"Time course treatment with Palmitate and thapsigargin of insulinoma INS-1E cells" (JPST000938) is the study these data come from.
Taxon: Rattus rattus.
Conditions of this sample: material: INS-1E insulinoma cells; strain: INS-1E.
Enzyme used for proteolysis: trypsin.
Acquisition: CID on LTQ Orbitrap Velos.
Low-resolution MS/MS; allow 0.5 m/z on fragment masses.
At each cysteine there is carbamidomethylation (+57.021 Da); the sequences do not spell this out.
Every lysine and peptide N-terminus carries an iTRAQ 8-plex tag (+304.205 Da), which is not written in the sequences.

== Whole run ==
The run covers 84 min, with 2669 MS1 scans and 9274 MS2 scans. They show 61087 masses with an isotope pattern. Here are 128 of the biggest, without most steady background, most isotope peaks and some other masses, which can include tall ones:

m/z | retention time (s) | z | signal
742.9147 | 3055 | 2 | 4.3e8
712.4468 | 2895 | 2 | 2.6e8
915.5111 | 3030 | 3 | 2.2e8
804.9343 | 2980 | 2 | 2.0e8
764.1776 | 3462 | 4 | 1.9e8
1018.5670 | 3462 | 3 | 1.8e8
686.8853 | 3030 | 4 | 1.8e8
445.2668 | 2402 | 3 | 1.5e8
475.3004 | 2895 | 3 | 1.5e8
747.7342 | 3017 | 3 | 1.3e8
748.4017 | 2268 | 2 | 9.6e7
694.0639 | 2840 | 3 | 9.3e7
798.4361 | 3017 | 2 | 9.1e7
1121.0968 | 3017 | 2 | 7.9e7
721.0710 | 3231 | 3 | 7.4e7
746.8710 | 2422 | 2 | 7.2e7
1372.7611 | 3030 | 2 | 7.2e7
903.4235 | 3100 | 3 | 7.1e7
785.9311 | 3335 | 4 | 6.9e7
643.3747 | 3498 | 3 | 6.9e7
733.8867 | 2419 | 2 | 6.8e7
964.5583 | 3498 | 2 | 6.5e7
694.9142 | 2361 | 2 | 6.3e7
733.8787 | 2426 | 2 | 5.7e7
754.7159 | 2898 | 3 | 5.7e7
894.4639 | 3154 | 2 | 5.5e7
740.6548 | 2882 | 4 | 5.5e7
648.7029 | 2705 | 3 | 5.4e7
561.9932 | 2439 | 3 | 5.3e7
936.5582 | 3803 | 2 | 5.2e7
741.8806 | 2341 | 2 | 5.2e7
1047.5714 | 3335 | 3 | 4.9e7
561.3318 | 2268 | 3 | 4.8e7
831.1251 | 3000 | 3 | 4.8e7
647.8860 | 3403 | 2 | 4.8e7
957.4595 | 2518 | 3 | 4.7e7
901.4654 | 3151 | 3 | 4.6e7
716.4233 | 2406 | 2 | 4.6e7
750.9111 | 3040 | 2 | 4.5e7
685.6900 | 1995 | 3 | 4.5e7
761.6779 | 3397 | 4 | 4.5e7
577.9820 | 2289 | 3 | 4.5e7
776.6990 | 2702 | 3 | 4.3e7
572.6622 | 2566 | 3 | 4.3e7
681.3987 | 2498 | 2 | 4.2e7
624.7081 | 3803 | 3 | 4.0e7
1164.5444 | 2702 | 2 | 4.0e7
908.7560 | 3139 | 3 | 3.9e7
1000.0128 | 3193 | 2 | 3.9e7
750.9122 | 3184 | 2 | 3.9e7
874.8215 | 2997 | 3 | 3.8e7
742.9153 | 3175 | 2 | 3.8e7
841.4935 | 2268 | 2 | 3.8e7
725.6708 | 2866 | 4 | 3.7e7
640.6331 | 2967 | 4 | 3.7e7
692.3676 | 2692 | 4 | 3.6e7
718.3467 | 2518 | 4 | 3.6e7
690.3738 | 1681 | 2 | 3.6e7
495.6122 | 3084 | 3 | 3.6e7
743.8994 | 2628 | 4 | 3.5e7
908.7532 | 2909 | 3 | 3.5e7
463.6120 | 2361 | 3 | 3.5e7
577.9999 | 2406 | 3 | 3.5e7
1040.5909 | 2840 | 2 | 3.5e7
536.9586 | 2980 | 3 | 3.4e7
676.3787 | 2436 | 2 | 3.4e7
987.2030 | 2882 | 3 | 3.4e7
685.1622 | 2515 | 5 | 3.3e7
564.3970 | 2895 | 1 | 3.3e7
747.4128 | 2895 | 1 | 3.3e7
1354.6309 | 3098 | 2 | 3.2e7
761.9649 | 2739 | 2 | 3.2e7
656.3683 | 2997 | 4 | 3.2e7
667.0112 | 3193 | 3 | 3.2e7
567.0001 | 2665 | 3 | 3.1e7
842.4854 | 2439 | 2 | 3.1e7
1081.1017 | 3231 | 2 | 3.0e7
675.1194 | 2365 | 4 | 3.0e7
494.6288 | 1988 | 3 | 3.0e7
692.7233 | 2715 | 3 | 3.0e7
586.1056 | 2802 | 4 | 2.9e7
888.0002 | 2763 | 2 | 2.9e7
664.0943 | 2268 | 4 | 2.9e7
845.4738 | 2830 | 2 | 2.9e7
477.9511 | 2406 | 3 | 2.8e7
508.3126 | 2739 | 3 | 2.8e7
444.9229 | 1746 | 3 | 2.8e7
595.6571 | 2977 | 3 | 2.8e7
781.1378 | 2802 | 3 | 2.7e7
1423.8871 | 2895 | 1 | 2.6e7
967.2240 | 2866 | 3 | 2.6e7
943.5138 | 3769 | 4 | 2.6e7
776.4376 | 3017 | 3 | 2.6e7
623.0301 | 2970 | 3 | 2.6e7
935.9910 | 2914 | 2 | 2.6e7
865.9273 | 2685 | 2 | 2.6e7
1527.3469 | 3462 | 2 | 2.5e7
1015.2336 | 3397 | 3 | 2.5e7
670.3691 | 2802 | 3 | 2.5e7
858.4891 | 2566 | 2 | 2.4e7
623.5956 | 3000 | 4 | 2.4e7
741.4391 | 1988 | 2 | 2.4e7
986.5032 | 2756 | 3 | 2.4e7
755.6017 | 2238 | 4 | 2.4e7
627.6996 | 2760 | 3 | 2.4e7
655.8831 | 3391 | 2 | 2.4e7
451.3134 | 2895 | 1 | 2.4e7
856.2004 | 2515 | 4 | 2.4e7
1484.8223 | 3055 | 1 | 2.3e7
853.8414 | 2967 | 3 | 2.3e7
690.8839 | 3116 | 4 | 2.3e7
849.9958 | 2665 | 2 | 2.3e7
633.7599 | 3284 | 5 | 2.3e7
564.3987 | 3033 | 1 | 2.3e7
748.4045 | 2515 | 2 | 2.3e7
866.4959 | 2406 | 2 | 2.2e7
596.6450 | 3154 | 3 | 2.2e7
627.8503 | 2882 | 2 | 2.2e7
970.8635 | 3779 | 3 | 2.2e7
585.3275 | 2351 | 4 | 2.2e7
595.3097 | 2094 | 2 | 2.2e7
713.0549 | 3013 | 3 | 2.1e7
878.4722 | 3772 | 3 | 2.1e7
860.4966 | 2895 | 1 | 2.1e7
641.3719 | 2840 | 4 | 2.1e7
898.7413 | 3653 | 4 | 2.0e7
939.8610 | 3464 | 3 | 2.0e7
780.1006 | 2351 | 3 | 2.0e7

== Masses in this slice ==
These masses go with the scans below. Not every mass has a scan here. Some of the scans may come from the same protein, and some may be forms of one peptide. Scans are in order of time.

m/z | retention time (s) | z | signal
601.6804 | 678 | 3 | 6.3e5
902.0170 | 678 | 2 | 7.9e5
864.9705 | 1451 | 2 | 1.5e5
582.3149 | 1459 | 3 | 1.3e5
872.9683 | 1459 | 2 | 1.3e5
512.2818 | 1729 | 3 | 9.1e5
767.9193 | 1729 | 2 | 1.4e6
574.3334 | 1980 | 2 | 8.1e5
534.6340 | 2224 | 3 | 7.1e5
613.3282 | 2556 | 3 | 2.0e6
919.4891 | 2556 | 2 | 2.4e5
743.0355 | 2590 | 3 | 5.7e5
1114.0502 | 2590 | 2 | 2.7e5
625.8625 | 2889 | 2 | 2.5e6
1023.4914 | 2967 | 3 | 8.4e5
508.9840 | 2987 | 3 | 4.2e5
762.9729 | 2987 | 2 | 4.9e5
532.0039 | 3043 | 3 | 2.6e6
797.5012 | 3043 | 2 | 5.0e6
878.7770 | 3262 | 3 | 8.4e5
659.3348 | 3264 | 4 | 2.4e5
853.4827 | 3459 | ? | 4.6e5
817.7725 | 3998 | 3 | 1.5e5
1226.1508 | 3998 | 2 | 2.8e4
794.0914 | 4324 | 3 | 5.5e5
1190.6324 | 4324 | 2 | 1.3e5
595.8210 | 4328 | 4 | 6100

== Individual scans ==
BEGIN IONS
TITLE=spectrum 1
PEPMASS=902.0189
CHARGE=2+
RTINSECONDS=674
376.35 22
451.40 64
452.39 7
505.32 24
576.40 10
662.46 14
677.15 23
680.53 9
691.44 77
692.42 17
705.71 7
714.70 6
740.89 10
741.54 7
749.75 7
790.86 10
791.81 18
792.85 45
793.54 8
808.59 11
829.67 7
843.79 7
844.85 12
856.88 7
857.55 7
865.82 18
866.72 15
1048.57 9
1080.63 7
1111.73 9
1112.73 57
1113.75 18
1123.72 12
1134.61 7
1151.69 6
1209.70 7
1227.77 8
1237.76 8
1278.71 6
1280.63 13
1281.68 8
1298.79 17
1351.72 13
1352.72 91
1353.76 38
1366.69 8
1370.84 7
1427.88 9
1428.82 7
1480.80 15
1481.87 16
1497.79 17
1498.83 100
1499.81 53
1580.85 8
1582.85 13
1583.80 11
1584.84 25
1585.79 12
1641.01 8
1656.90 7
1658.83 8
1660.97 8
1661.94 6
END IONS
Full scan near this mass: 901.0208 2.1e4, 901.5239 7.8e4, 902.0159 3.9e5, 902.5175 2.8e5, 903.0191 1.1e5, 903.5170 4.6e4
Candidate: AEADKNDK [0.99]
Peak labels:
1352.72	b7
691.44	b4
451.40	y1
1112.73	y4
1353.76	b7 isotope
505.32	b2
677.15	b7^2+
376.35	b1
1113.75	y4 isotope
1298.79	y6
692.42	b4 isotope
662.46	y3-H2O
1123.72	b5
576.40	b3
1427.88	y7
680.53	y3
1227.77	y5
1237.76	b6
452.39	y1 isotope
1428.82	y7 isotope
714.70	y7^2+

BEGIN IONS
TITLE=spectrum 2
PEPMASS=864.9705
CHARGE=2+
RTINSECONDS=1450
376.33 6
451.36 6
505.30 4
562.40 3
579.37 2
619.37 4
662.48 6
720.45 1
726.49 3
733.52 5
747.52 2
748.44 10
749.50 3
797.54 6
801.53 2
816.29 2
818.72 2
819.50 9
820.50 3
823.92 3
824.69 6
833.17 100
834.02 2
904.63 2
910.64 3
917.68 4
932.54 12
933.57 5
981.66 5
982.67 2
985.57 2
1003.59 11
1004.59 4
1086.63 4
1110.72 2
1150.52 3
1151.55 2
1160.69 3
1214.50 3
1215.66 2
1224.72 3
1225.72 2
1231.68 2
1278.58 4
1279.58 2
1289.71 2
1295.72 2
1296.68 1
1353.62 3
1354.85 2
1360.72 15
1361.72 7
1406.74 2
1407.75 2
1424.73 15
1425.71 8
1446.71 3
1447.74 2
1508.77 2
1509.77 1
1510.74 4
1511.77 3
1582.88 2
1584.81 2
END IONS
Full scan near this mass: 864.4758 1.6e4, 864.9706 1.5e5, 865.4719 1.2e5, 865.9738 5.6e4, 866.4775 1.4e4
Candidate: AENEALAM[Oxidation]QK [0.99]
Peak labels:
932.54	b6
1003.59	b7
748.44	b4
819.50	b5
376.33	b1
451.36	y1
797.54	y4
981.66	y6
933.57	b6 isotope
619.37	b3
505.30	b2
1004.59	b7 isotope
1278.58	b9
910.64	y5
1150.52	b8
1224.72	y8
820.50	b5 isotope
749.50	b4 isotope
726.49	y3
562.40	y2-NH3
1353.62	y9
982.67	y6 isotope
1225.72	y8 isotope
1279.58	b9 isotope
985.57	b7-H2O
1151.55	b8 isotope

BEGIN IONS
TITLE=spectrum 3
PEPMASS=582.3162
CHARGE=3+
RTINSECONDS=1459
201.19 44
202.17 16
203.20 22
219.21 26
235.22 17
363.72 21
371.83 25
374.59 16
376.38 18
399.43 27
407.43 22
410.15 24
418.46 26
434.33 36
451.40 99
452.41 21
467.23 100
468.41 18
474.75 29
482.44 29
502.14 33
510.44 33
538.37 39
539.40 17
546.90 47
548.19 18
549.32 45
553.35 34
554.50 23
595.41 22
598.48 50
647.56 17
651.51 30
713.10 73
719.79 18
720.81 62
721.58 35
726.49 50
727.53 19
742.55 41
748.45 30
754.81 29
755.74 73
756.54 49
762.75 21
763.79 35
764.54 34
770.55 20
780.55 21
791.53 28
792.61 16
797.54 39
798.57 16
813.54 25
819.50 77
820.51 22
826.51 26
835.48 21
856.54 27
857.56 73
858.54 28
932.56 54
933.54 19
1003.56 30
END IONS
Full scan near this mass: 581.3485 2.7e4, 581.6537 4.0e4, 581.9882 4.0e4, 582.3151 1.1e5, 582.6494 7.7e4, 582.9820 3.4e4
Compared with scan 2, this peptide measures about 16.00 Da heavier. Recurring here: scan 2's b1, b4, b5, b6, b7 and y1. Moved by the same mass: scan 2's y3 to 742.55, y4 to 813.54.
Candidate: AENEALAM[Dioxidation]QK [0.90]
Peak labels:
467.23	b6^2+
451.40	y1
819.50	b5
932.56	b6
742.55	y3
502.14	b7^2+
1003.56	b7
748.45	b4
371.83	y3^2+
813.54	y4
407.43	y4^2+
820.51	b5 isotope
452.41	y1 isotope
933.54	b6 isotope
376.38	b1

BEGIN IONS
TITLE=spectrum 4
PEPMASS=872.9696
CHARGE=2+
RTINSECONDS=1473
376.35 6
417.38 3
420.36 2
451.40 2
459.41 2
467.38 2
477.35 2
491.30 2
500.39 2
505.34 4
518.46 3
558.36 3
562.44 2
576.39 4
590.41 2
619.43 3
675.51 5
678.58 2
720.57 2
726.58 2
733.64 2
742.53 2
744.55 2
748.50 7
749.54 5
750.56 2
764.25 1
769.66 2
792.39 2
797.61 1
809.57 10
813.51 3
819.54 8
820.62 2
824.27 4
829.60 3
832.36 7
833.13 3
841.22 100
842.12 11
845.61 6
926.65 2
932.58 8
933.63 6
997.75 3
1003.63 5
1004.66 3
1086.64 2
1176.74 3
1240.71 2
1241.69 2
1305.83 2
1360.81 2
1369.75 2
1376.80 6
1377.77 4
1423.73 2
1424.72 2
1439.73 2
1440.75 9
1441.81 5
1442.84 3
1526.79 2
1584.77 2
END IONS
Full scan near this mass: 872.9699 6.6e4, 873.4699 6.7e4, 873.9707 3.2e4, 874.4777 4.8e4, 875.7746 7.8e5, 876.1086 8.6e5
Candidate: AENEALAM[Dioxidation]QK [0.40]
Peak labels:
932.58	b6
819.54	b5
748.50	b4
376.35	b1
933.63	b6 isotope
1003.63	b7
505.34	b2
813.51	y4
619.43	b3
1004.66	b7 isotope
997.75	y6
1240.71	y8
820.62	b5 isotope
562.44	y2-NH3
451.40	y1
477.35	a2
742.53	y3
1241.69	y8 isotope

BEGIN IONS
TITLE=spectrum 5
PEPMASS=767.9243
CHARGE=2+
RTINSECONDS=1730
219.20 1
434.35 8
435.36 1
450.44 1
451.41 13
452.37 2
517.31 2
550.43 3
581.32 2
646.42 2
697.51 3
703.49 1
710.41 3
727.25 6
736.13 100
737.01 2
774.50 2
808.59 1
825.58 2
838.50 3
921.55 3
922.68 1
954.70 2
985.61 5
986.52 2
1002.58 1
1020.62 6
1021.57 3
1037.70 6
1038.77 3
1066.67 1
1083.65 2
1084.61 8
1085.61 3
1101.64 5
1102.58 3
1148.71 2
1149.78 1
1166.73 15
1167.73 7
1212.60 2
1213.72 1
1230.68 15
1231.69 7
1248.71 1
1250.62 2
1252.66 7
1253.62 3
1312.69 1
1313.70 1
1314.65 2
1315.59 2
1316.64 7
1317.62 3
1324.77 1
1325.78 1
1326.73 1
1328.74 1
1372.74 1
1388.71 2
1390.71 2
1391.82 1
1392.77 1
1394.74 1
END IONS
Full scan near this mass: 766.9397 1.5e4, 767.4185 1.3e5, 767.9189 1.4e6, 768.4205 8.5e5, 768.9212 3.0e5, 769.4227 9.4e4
Candidate: EM[Oxidation]EQFVK [0.99]
Peak labels:
451.41	y1
1101.64	y6
985.61	b5
838.50	b4
697.51	y3
550.43	y2
1102.58	y6 isotope
710.41	b3
954.70	y5
986.52	b5 isotope
452.37	y1 isotope

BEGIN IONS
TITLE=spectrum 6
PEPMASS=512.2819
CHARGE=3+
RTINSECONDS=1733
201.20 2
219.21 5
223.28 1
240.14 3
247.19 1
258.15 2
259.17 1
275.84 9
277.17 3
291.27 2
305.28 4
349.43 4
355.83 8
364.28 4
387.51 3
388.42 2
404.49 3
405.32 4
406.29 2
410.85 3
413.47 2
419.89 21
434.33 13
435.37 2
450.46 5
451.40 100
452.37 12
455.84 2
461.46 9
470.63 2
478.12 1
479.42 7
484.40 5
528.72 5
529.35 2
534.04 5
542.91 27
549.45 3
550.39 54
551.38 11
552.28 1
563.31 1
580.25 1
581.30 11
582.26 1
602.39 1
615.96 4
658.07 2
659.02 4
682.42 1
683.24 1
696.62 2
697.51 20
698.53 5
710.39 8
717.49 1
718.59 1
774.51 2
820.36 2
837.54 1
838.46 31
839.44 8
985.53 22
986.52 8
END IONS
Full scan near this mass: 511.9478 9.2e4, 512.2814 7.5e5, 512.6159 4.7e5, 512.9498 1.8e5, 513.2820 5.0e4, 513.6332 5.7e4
The same neutral mass as scan 5, in a different charge state and at about the same time. Recurring here: that scan's b3, b4, b5, y1, y2 and y3.
Candidate: EM[Oxidation]EQFVK [0.99]
Peak labels:
451.40	y1
550.39	y2
838.46	b4
985.53	b5
419.89	b4^2+
697.51	y3
434.33	b1
452.37	y1 isotope
581.30	b2
275.84	y2^2+
986.52	b5 isotope
839.44	b4 isotope
710.39	b3
698.53	y3 isotope
484.40	b5-H2O^2+
349.43	y3^2+
410.85	b4-H2O^2+
413.47	y4^2+
435.37	b1 isotope
582.26	b2 isotope

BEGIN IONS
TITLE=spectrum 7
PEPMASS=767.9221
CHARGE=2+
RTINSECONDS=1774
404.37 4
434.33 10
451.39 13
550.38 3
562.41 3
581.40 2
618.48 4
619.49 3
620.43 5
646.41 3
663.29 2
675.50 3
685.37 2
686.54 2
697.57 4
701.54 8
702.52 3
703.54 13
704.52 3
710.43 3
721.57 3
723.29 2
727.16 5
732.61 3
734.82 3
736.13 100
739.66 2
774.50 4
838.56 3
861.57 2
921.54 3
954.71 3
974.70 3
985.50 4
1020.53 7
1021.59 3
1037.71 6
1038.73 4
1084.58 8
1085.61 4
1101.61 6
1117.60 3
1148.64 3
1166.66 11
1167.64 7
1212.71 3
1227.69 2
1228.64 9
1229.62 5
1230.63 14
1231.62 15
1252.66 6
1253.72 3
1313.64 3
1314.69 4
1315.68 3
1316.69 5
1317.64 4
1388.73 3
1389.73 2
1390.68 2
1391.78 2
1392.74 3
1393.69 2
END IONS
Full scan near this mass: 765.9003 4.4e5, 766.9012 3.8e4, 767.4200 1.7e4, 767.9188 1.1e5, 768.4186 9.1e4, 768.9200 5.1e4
Same precursor as scan 5. Shared peaks include that scan's b3, b4, b5, y1, y2, y3, y5 and y6.
Candidate: EM[Oxidation]EQFVK [0.90]
Peak labels:
451.39	y1
434.33	b1
1101.61	y6
985.50	b5
697.57	y3
550.38	y2
838.56	b4
954.71	y5
710.43	b3
581.40	b2

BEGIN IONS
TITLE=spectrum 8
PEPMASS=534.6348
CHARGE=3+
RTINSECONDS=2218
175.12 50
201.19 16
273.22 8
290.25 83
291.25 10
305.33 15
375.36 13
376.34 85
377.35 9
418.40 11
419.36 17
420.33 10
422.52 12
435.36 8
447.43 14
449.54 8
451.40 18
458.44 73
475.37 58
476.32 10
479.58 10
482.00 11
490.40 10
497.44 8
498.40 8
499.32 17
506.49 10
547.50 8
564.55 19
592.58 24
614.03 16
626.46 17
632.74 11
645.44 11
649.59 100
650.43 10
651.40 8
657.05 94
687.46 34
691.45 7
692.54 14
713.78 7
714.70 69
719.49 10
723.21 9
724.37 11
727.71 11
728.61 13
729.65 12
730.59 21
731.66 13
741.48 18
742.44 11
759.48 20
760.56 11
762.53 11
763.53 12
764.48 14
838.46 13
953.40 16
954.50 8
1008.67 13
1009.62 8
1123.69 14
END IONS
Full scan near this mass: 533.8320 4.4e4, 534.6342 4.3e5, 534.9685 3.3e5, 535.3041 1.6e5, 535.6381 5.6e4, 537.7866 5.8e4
Candidate: AVPDRNLLEDR [0.95]
Peak labels:
657.05	b9^2+
376.34	b1
290.25	y2
458.44	y7^2+
714.70	b10^2+
475.37	b2
175.12	y1
687.46	b4
592.58	b8^2+
759.48	y6
564.55	y9^2+
741.48	y6-H2O
419.36	y3
614.03	y10^2+
447.43	a2
422.52	b5^2+
645.44	y5
760.56	y6 isotope
479.58	b6^2+
476.32	b2 isotope
377.35	b1 isotope
273.22	y2-NH3

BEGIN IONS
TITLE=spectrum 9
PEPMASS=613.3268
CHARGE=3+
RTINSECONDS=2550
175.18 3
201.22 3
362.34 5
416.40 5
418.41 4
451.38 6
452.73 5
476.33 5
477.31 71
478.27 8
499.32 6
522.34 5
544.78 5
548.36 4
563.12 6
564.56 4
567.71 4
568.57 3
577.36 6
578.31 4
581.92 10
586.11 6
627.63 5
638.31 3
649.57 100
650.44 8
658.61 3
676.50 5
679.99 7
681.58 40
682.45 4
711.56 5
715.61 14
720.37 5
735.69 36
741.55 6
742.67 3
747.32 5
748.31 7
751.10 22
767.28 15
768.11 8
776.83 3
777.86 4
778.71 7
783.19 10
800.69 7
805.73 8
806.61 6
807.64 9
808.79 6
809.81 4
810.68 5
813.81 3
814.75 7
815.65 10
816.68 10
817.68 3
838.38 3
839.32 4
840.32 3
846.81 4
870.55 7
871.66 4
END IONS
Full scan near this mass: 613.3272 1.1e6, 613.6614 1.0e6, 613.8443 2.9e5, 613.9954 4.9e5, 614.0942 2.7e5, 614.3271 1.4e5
Candidate: GDTAVREELM[Oxidation]AAVR [0.99]
Peak labels:
649.57	b4
477.31	b2
681.58	y12^2+
783.19	b12^2+
581.92	b8^2+
478.27	b2 isotope
650.44	b4 isotope
676.50	y6
416.40	y4
362.34	b1
175.18	y1

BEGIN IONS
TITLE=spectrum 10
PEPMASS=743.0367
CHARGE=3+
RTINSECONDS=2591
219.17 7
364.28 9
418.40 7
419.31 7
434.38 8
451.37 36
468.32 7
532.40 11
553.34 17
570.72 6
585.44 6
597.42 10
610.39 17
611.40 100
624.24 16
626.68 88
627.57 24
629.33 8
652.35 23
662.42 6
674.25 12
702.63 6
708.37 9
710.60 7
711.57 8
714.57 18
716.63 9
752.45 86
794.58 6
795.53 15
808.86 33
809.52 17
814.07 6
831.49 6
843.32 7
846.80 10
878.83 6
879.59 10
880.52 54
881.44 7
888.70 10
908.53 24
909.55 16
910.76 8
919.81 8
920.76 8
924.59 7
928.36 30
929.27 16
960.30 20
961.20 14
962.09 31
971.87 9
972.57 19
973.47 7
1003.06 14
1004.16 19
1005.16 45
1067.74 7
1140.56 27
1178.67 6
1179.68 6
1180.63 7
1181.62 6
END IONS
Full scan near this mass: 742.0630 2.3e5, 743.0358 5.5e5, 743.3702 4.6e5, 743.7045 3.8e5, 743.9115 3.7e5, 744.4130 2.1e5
Candidate: ENNM[Oxidation]APYYEALCK [0.99]
Peak labels:
611.40	y2
752.45	b10^2+
880.52	b5
451.37	y1
808.86	b11^2+
1140.56	b7
652.35	b8^2+
809.52	b4
795.53	y4
674.25	y8^2+
888.70	y12-H2O^2+ or b12^2+
434.38	b1 or y1-NH3
924.59	y5
881.44	b5 isotope
831.49	y11-H2O^2+
570.72	b7^2+
662.42	b3

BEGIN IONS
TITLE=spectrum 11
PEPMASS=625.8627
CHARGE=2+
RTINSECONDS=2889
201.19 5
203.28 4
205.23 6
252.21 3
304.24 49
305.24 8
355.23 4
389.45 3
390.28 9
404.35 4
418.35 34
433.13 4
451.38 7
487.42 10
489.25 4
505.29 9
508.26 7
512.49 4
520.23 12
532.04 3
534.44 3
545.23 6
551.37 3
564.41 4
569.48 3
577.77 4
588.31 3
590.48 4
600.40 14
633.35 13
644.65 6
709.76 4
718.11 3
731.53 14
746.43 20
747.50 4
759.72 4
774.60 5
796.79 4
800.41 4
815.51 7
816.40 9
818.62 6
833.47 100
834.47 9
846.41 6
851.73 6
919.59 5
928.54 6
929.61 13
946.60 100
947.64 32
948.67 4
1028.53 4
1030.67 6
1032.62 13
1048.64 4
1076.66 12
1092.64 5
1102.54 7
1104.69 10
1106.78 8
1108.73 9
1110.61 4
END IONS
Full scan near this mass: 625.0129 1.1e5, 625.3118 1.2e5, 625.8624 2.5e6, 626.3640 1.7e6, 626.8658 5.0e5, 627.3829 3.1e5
Candidate: LSILSEER [0.95]
Peak labels:
833.47	y7
304.24	y2
418.35	b1
746.43	y6
600.40	b3-H2O
731.53	b4
929.61	b6-H2O
633.35	y5
520.23	y4
1076.66	b7
487.42	b2-H2O
834.47	y7 isotope
816.40	y7-NH3
505.29	b2
390.28	a1
815.51	y7-H2O
818.62	b5
919.59	a6
747.50	y6 isotope
433.13	y3
590.48	a3
1048.64	a7

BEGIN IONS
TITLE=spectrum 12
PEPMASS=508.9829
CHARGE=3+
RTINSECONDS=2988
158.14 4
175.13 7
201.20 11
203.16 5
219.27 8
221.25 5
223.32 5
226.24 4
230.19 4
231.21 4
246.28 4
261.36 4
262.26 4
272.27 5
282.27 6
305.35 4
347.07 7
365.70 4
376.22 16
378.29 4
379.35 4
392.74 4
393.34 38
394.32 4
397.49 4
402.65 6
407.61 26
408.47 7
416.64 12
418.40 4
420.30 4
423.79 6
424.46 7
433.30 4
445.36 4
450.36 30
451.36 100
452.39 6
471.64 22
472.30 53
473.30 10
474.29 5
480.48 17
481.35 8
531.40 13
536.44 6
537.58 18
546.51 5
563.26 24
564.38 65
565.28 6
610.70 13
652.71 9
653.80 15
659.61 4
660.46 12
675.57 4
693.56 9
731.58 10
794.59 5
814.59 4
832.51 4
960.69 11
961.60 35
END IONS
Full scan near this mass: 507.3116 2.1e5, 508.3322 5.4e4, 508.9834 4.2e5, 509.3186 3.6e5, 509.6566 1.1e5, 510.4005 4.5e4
Candidate: LLEATELK [0.95]
Peak labels:
451.36	y1
564.38	y2
472.30	b6-H2O^2+
961.60	b6
531.40	b2
660.46	b3
416.64	b5^2+
731.58	b4
693.56	y3
565.28	y2 isotope
452.39	y1 isotope
794.59	y4
418.40	b1
226.24	y1^2+
832.51	b5

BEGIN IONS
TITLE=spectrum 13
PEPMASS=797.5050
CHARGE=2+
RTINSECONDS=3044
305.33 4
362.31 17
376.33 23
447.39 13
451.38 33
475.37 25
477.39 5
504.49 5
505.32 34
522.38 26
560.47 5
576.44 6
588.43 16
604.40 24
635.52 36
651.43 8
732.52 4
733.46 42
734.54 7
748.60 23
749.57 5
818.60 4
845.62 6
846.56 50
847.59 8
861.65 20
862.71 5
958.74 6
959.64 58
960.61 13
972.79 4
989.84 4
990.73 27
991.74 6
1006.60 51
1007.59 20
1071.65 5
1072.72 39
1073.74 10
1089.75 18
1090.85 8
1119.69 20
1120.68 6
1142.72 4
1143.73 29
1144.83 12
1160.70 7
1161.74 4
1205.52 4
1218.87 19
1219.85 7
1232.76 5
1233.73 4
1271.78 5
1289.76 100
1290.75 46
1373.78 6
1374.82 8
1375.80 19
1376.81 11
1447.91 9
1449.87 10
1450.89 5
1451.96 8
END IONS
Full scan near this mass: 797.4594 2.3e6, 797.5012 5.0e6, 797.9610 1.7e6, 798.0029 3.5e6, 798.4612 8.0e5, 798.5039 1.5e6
Candidate: AEVELILAK [0.99]
Peak labels:
959.64	b6
846.56	b5
733.46	b4
1072.72	b7
635.52	y3
505.32	b2
451.38	y1
1143.73	b8
990.73	y6
522.38	y2
604.40	b3
748.60	y4
376.33	b1
861.65	y5
1218.87	y8
1089.75	y7
960.61	b6 isotope
1144.83	b8 isotope
1073.74	b7 isotope
1090.85	y7 isotope
847.59	b5 isotope
734.54	b4 isotope
1219.85	y8 isotope
991.74	y6 isotope
576.44	a3
504.49	y2-H2O
862.71	y5 isotope
477.39	a2
749.57	y4 isotope
972.79	y6-H2O
818.60	a5

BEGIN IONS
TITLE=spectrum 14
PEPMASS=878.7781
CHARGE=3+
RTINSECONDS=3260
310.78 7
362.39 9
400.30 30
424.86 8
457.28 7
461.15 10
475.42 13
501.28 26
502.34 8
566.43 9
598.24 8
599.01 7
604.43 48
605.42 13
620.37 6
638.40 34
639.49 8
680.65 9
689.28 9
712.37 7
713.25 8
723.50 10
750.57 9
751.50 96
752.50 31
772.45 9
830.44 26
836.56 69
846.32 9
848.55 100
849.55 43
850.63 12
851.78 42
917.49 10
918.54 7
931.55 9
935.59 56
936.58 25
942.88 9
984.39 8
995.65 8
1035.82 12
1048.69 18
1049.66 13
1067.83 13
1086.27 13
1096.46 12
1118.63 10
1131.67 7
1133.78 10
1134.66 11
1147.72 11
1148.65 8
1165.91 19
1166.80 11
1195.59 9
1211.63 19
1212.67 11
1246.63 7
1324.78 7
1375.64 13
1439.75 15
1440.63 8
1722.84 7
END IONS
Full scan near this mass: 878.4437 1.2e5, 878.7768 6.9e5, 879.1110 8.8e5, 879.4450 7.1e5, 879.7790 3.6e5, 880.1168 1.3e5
Candidate: GLEFPM[Oxidation]TDLDM[Oxidation]LSPIHTPQR [0.99]
Peak labels:
848.55	y7 or b5
751.50	y6 or b4
935.59	y8
604.43	b3
638.40	y5
400.30	y3
501.28	y4
830.44	b5-H2O or y7-H2O
936.58	y8 isotope
1211.63	b8
1048.69	y9
1439.75	b10
1067.83	b16^2+
605.42	b3 isotope
1049.66	y9 isotope
475.42	b2
1212.67	b8 isotope
723.50	a4
917.49	y8-H2O
1195.59	y10
362.39	b1
942.88	y16^2+ or b14^2+
1440.63	b10 isotope
598.24	y10^2+
639.49	y5 isotope
995.65	b6
502.34	y4 isotope
712.37	y12^2+
1324.78	b9
310.78	y5-H2O^2+
457.28	b2-H2O
620.37	y5-H2O

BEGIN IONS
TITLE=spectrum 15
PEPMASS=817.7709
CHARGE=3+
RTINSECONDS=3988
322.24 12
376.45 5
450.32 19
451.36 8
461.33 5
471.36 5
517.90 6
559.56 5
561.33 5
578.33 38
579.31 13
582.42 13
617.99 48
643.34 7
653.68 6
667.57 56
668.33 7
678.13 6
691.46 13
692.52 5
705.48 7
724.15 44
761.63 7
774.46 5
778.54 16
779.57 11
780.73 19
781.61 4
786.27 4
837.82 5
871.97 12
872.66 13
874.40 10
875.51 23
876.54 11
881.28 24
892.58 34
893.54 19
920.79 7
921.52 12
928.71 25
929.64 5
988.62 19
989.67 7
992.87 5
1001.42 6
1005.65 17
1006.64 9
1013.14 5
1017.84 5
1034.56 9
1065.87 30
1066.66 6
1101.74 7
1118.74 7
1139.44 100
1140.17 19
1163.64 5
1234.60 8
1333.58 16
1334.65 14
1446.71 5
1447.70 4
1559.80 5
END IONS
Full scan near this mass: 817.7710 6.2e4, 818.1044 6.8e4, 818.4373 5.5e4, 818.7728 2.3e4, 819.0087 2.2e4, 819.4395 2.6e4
Candidate: ACQEQIEAVLLNSLQQFR [0.99]
Peak labels:
1139.44	b17^2+
667.57	b9^2+
617.99	b8^2+
724.15	b10^2+
578.33	y4
892.58	y7
1065.87	b16^2+
928.71	b14-H2O^2+
881.28	b13^2+
875.51	y7-NH3
780.73	b11^2+
988.62	y8-NH3
450.32	y3
1005.65	y8
778.54	y6
579.31	y4 isotope
691.46	y5
582.42	b7^2+
921.52	b5
322.24	y2
871.97	b13-H2O^2+
876.54	y7-NH3 isotope
1006.64	y8 isotope
1034.56	b6
1234.60	b8
1101.74	y9-NH3
989.67	y8-NH3 isotope
1118.74	y9
376.45	b1
561.33	y4-NH3
1163.64	b7
1559.80	b11
692.52	y5 isotope
1446.71	b10
1447.70	b10 isotope

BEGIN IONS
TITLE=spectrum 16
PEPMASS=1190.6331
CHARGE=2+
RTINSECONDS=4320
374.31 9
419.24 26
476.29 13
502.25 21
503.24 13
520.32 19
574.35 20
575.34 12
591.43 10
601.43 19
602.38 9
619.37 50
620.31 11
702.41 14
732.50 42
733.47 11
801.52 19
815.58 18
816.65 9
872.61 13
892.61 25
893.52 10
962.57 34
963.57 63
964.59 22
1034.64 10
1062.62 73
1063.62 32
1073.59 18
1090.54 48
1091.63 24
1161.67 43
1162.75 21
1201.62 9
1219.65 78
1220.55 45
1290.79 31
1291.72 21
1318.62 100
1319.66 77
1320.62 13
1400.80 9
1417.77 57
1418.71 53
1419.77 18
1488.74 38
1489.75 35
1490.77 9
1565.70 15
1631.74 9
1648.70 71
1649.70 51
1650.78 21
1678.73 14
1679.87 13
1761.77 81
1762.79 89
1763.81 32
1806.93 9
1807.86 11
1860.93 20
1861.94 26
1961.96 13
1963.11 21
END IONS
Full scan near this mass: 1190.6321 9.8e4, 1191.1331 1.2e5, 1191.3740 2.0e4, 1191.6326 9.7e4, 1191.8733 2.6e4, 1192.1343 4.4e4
Candidate: NTVLCAVVEQFLQAEQAR [0.99]
Peak labels:
1318.62	y11
1762.79	y15 isotope
1761.77	y15
1219.65	y10
1319.66	y11 isotope
1062.62	b7
1648.70	y14
963.57	b6
1417.77	y12
1649.70	y14 isotope
619.37	b3
1090.54	y9
1220.55	y10 isotope
1161.67	b8
732.50	b4
1488.74	y13
1489.75	y13 isotope
962.57	y8
1063.62	b7 isotope
1290.79	b9
419.24	b1
1861.94	y16 isotope
892.61	b5
1091.63	y9 isotope
964.59	b6 isotope
502.25	b2-H2O
1291.72	b9 isotope
1162.75	b8 isotope
1860.93	y16
574.35	y5
601.43	b3-H2O or y10-H2O^2+
520.32	b2
1073.59	y9-NH3
815.58	y7
1565.70	b11
702.41	y6
872.61	y15-H2O^2+
1961.96	y17
503.24	y4 or b2-NH3
733.47	b4 isotope
620.31	b3 isotope
1807.86	b13 isotope
1034.64	a7
591.43	a3
893.52	b5 isotope
1806.93	b13
816.65	y7 isotope
374.31	y3
1400.80	b10-H2O
1631.74	y14-NH3
1201.62	y10-H2O

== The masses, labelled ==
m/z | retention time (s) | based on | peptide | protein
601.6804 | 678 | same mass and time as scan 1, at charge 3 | AEADKNDK | Hsp90ab1 (or a close relative)
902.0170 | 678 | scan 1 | AEADKNDK | Hsp90ab1 (or a close relative)
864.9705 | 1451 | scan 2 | AENEALAM[Oxidation]QK | Bcap31
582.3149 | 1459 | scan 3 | AENEALAM[Dioxidation]QK | Bcap31
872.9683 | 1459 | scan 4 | AENEALAM[Dioxidation]QK (only a guess) | Bcap31, if the peptide is right
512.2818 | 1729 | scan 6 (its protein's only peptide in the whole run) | EM[Oxidation]EQFVK | Tes (rests on one peptide)
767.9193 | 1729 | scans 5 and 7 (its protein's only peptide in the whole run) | EM[Oxidation]EQFVK | Tes (rests on one peptide)
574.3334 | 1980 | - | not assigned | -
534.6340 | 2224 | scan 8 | AVPDRNLLEDR | Ccnd2
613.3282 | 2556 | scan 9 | GDTAVREELM[Oxidation]AAVR | Psmd6
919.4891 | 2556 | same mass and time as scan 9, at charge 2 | GDTAVREELM[Oxidation]AAVR | Psmd6
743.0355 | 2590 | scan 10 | ENNM[Oxidation]APYYEALCK | Psmd6
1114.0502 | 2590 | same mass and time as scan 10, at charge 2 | ENNM[Oxidation]APYYEALCK | Psmd6
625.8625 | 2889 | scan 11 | LSILSEER | Sptan1
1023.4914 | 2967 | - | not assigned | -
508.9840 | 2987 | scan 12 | LLEATELK | Sptan1
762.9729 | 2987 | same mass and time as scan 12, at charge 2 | LLEATELK | Sptan1
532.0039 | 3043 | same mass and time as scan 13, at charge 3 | AEVELILAK | Trim25
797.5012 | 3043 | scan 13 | AEVELILAK | Trim25
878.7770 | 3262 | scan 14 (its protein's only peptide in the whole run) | GLEFPM[Oxidation]TDLDM[Oxidation]LSPIHTPQR | Tom1 (rests on one peptide)
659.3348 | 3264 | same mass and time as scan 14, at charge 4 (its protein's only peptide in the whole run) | GLEFPM[Oxidation]TDLDM[Oxidation]LSPIHTPQR | Tom1 (rests on one peptide)
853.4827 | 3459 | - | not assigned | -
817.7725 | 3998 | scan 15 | ACQEQIEAVLLNSLQQFR | Ccnd2
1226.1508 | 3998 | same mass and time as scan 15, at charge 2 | ACQEQIEAVLLNSLQQFR | Ccnd2
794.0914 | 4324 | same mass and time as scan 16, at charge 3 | NTVLCAVVEQFLQAEQAR | Trim25
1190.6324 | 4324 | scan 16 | NTVLCAVVEQFLQAEQAR | Trim25
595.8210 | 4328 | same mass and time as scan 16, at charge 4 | NTVLCAVVEQFLQAEQAR | Trim25

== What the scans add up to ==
- Scans 8 and 15: 2 peptides of G1/S-specific cyclin-D2 (Ccnd2, Q04827, Rattus norvegicus). These scans cover residues 14-24 and 244-261 of its 288 residues.
- Scans 9 and 10: 2 peptides of 26S proteasome non-ATPase regulatory subunit 6 (Psmd6, Q6PCT9, Rattus norvegicus). These scans cover residues 33-59 of its 389 residues.
- Scans 11 and 12: 2 peptides of Spectrin alpha chain, non-erythrocytic 1 (Sptan1, P16086, Rattus norvegicus). These scans cover residues 442-449 and 663-670 of its 2472 residues.
- Scans 13 and 16: 2 peptides of E3 ubiquitin/ISG15 ligase TRIM25 (Trim25, Q6P7B3, Rattus norvegicus). These scans cover residues 66-83 and 292-300 of its 643 residues.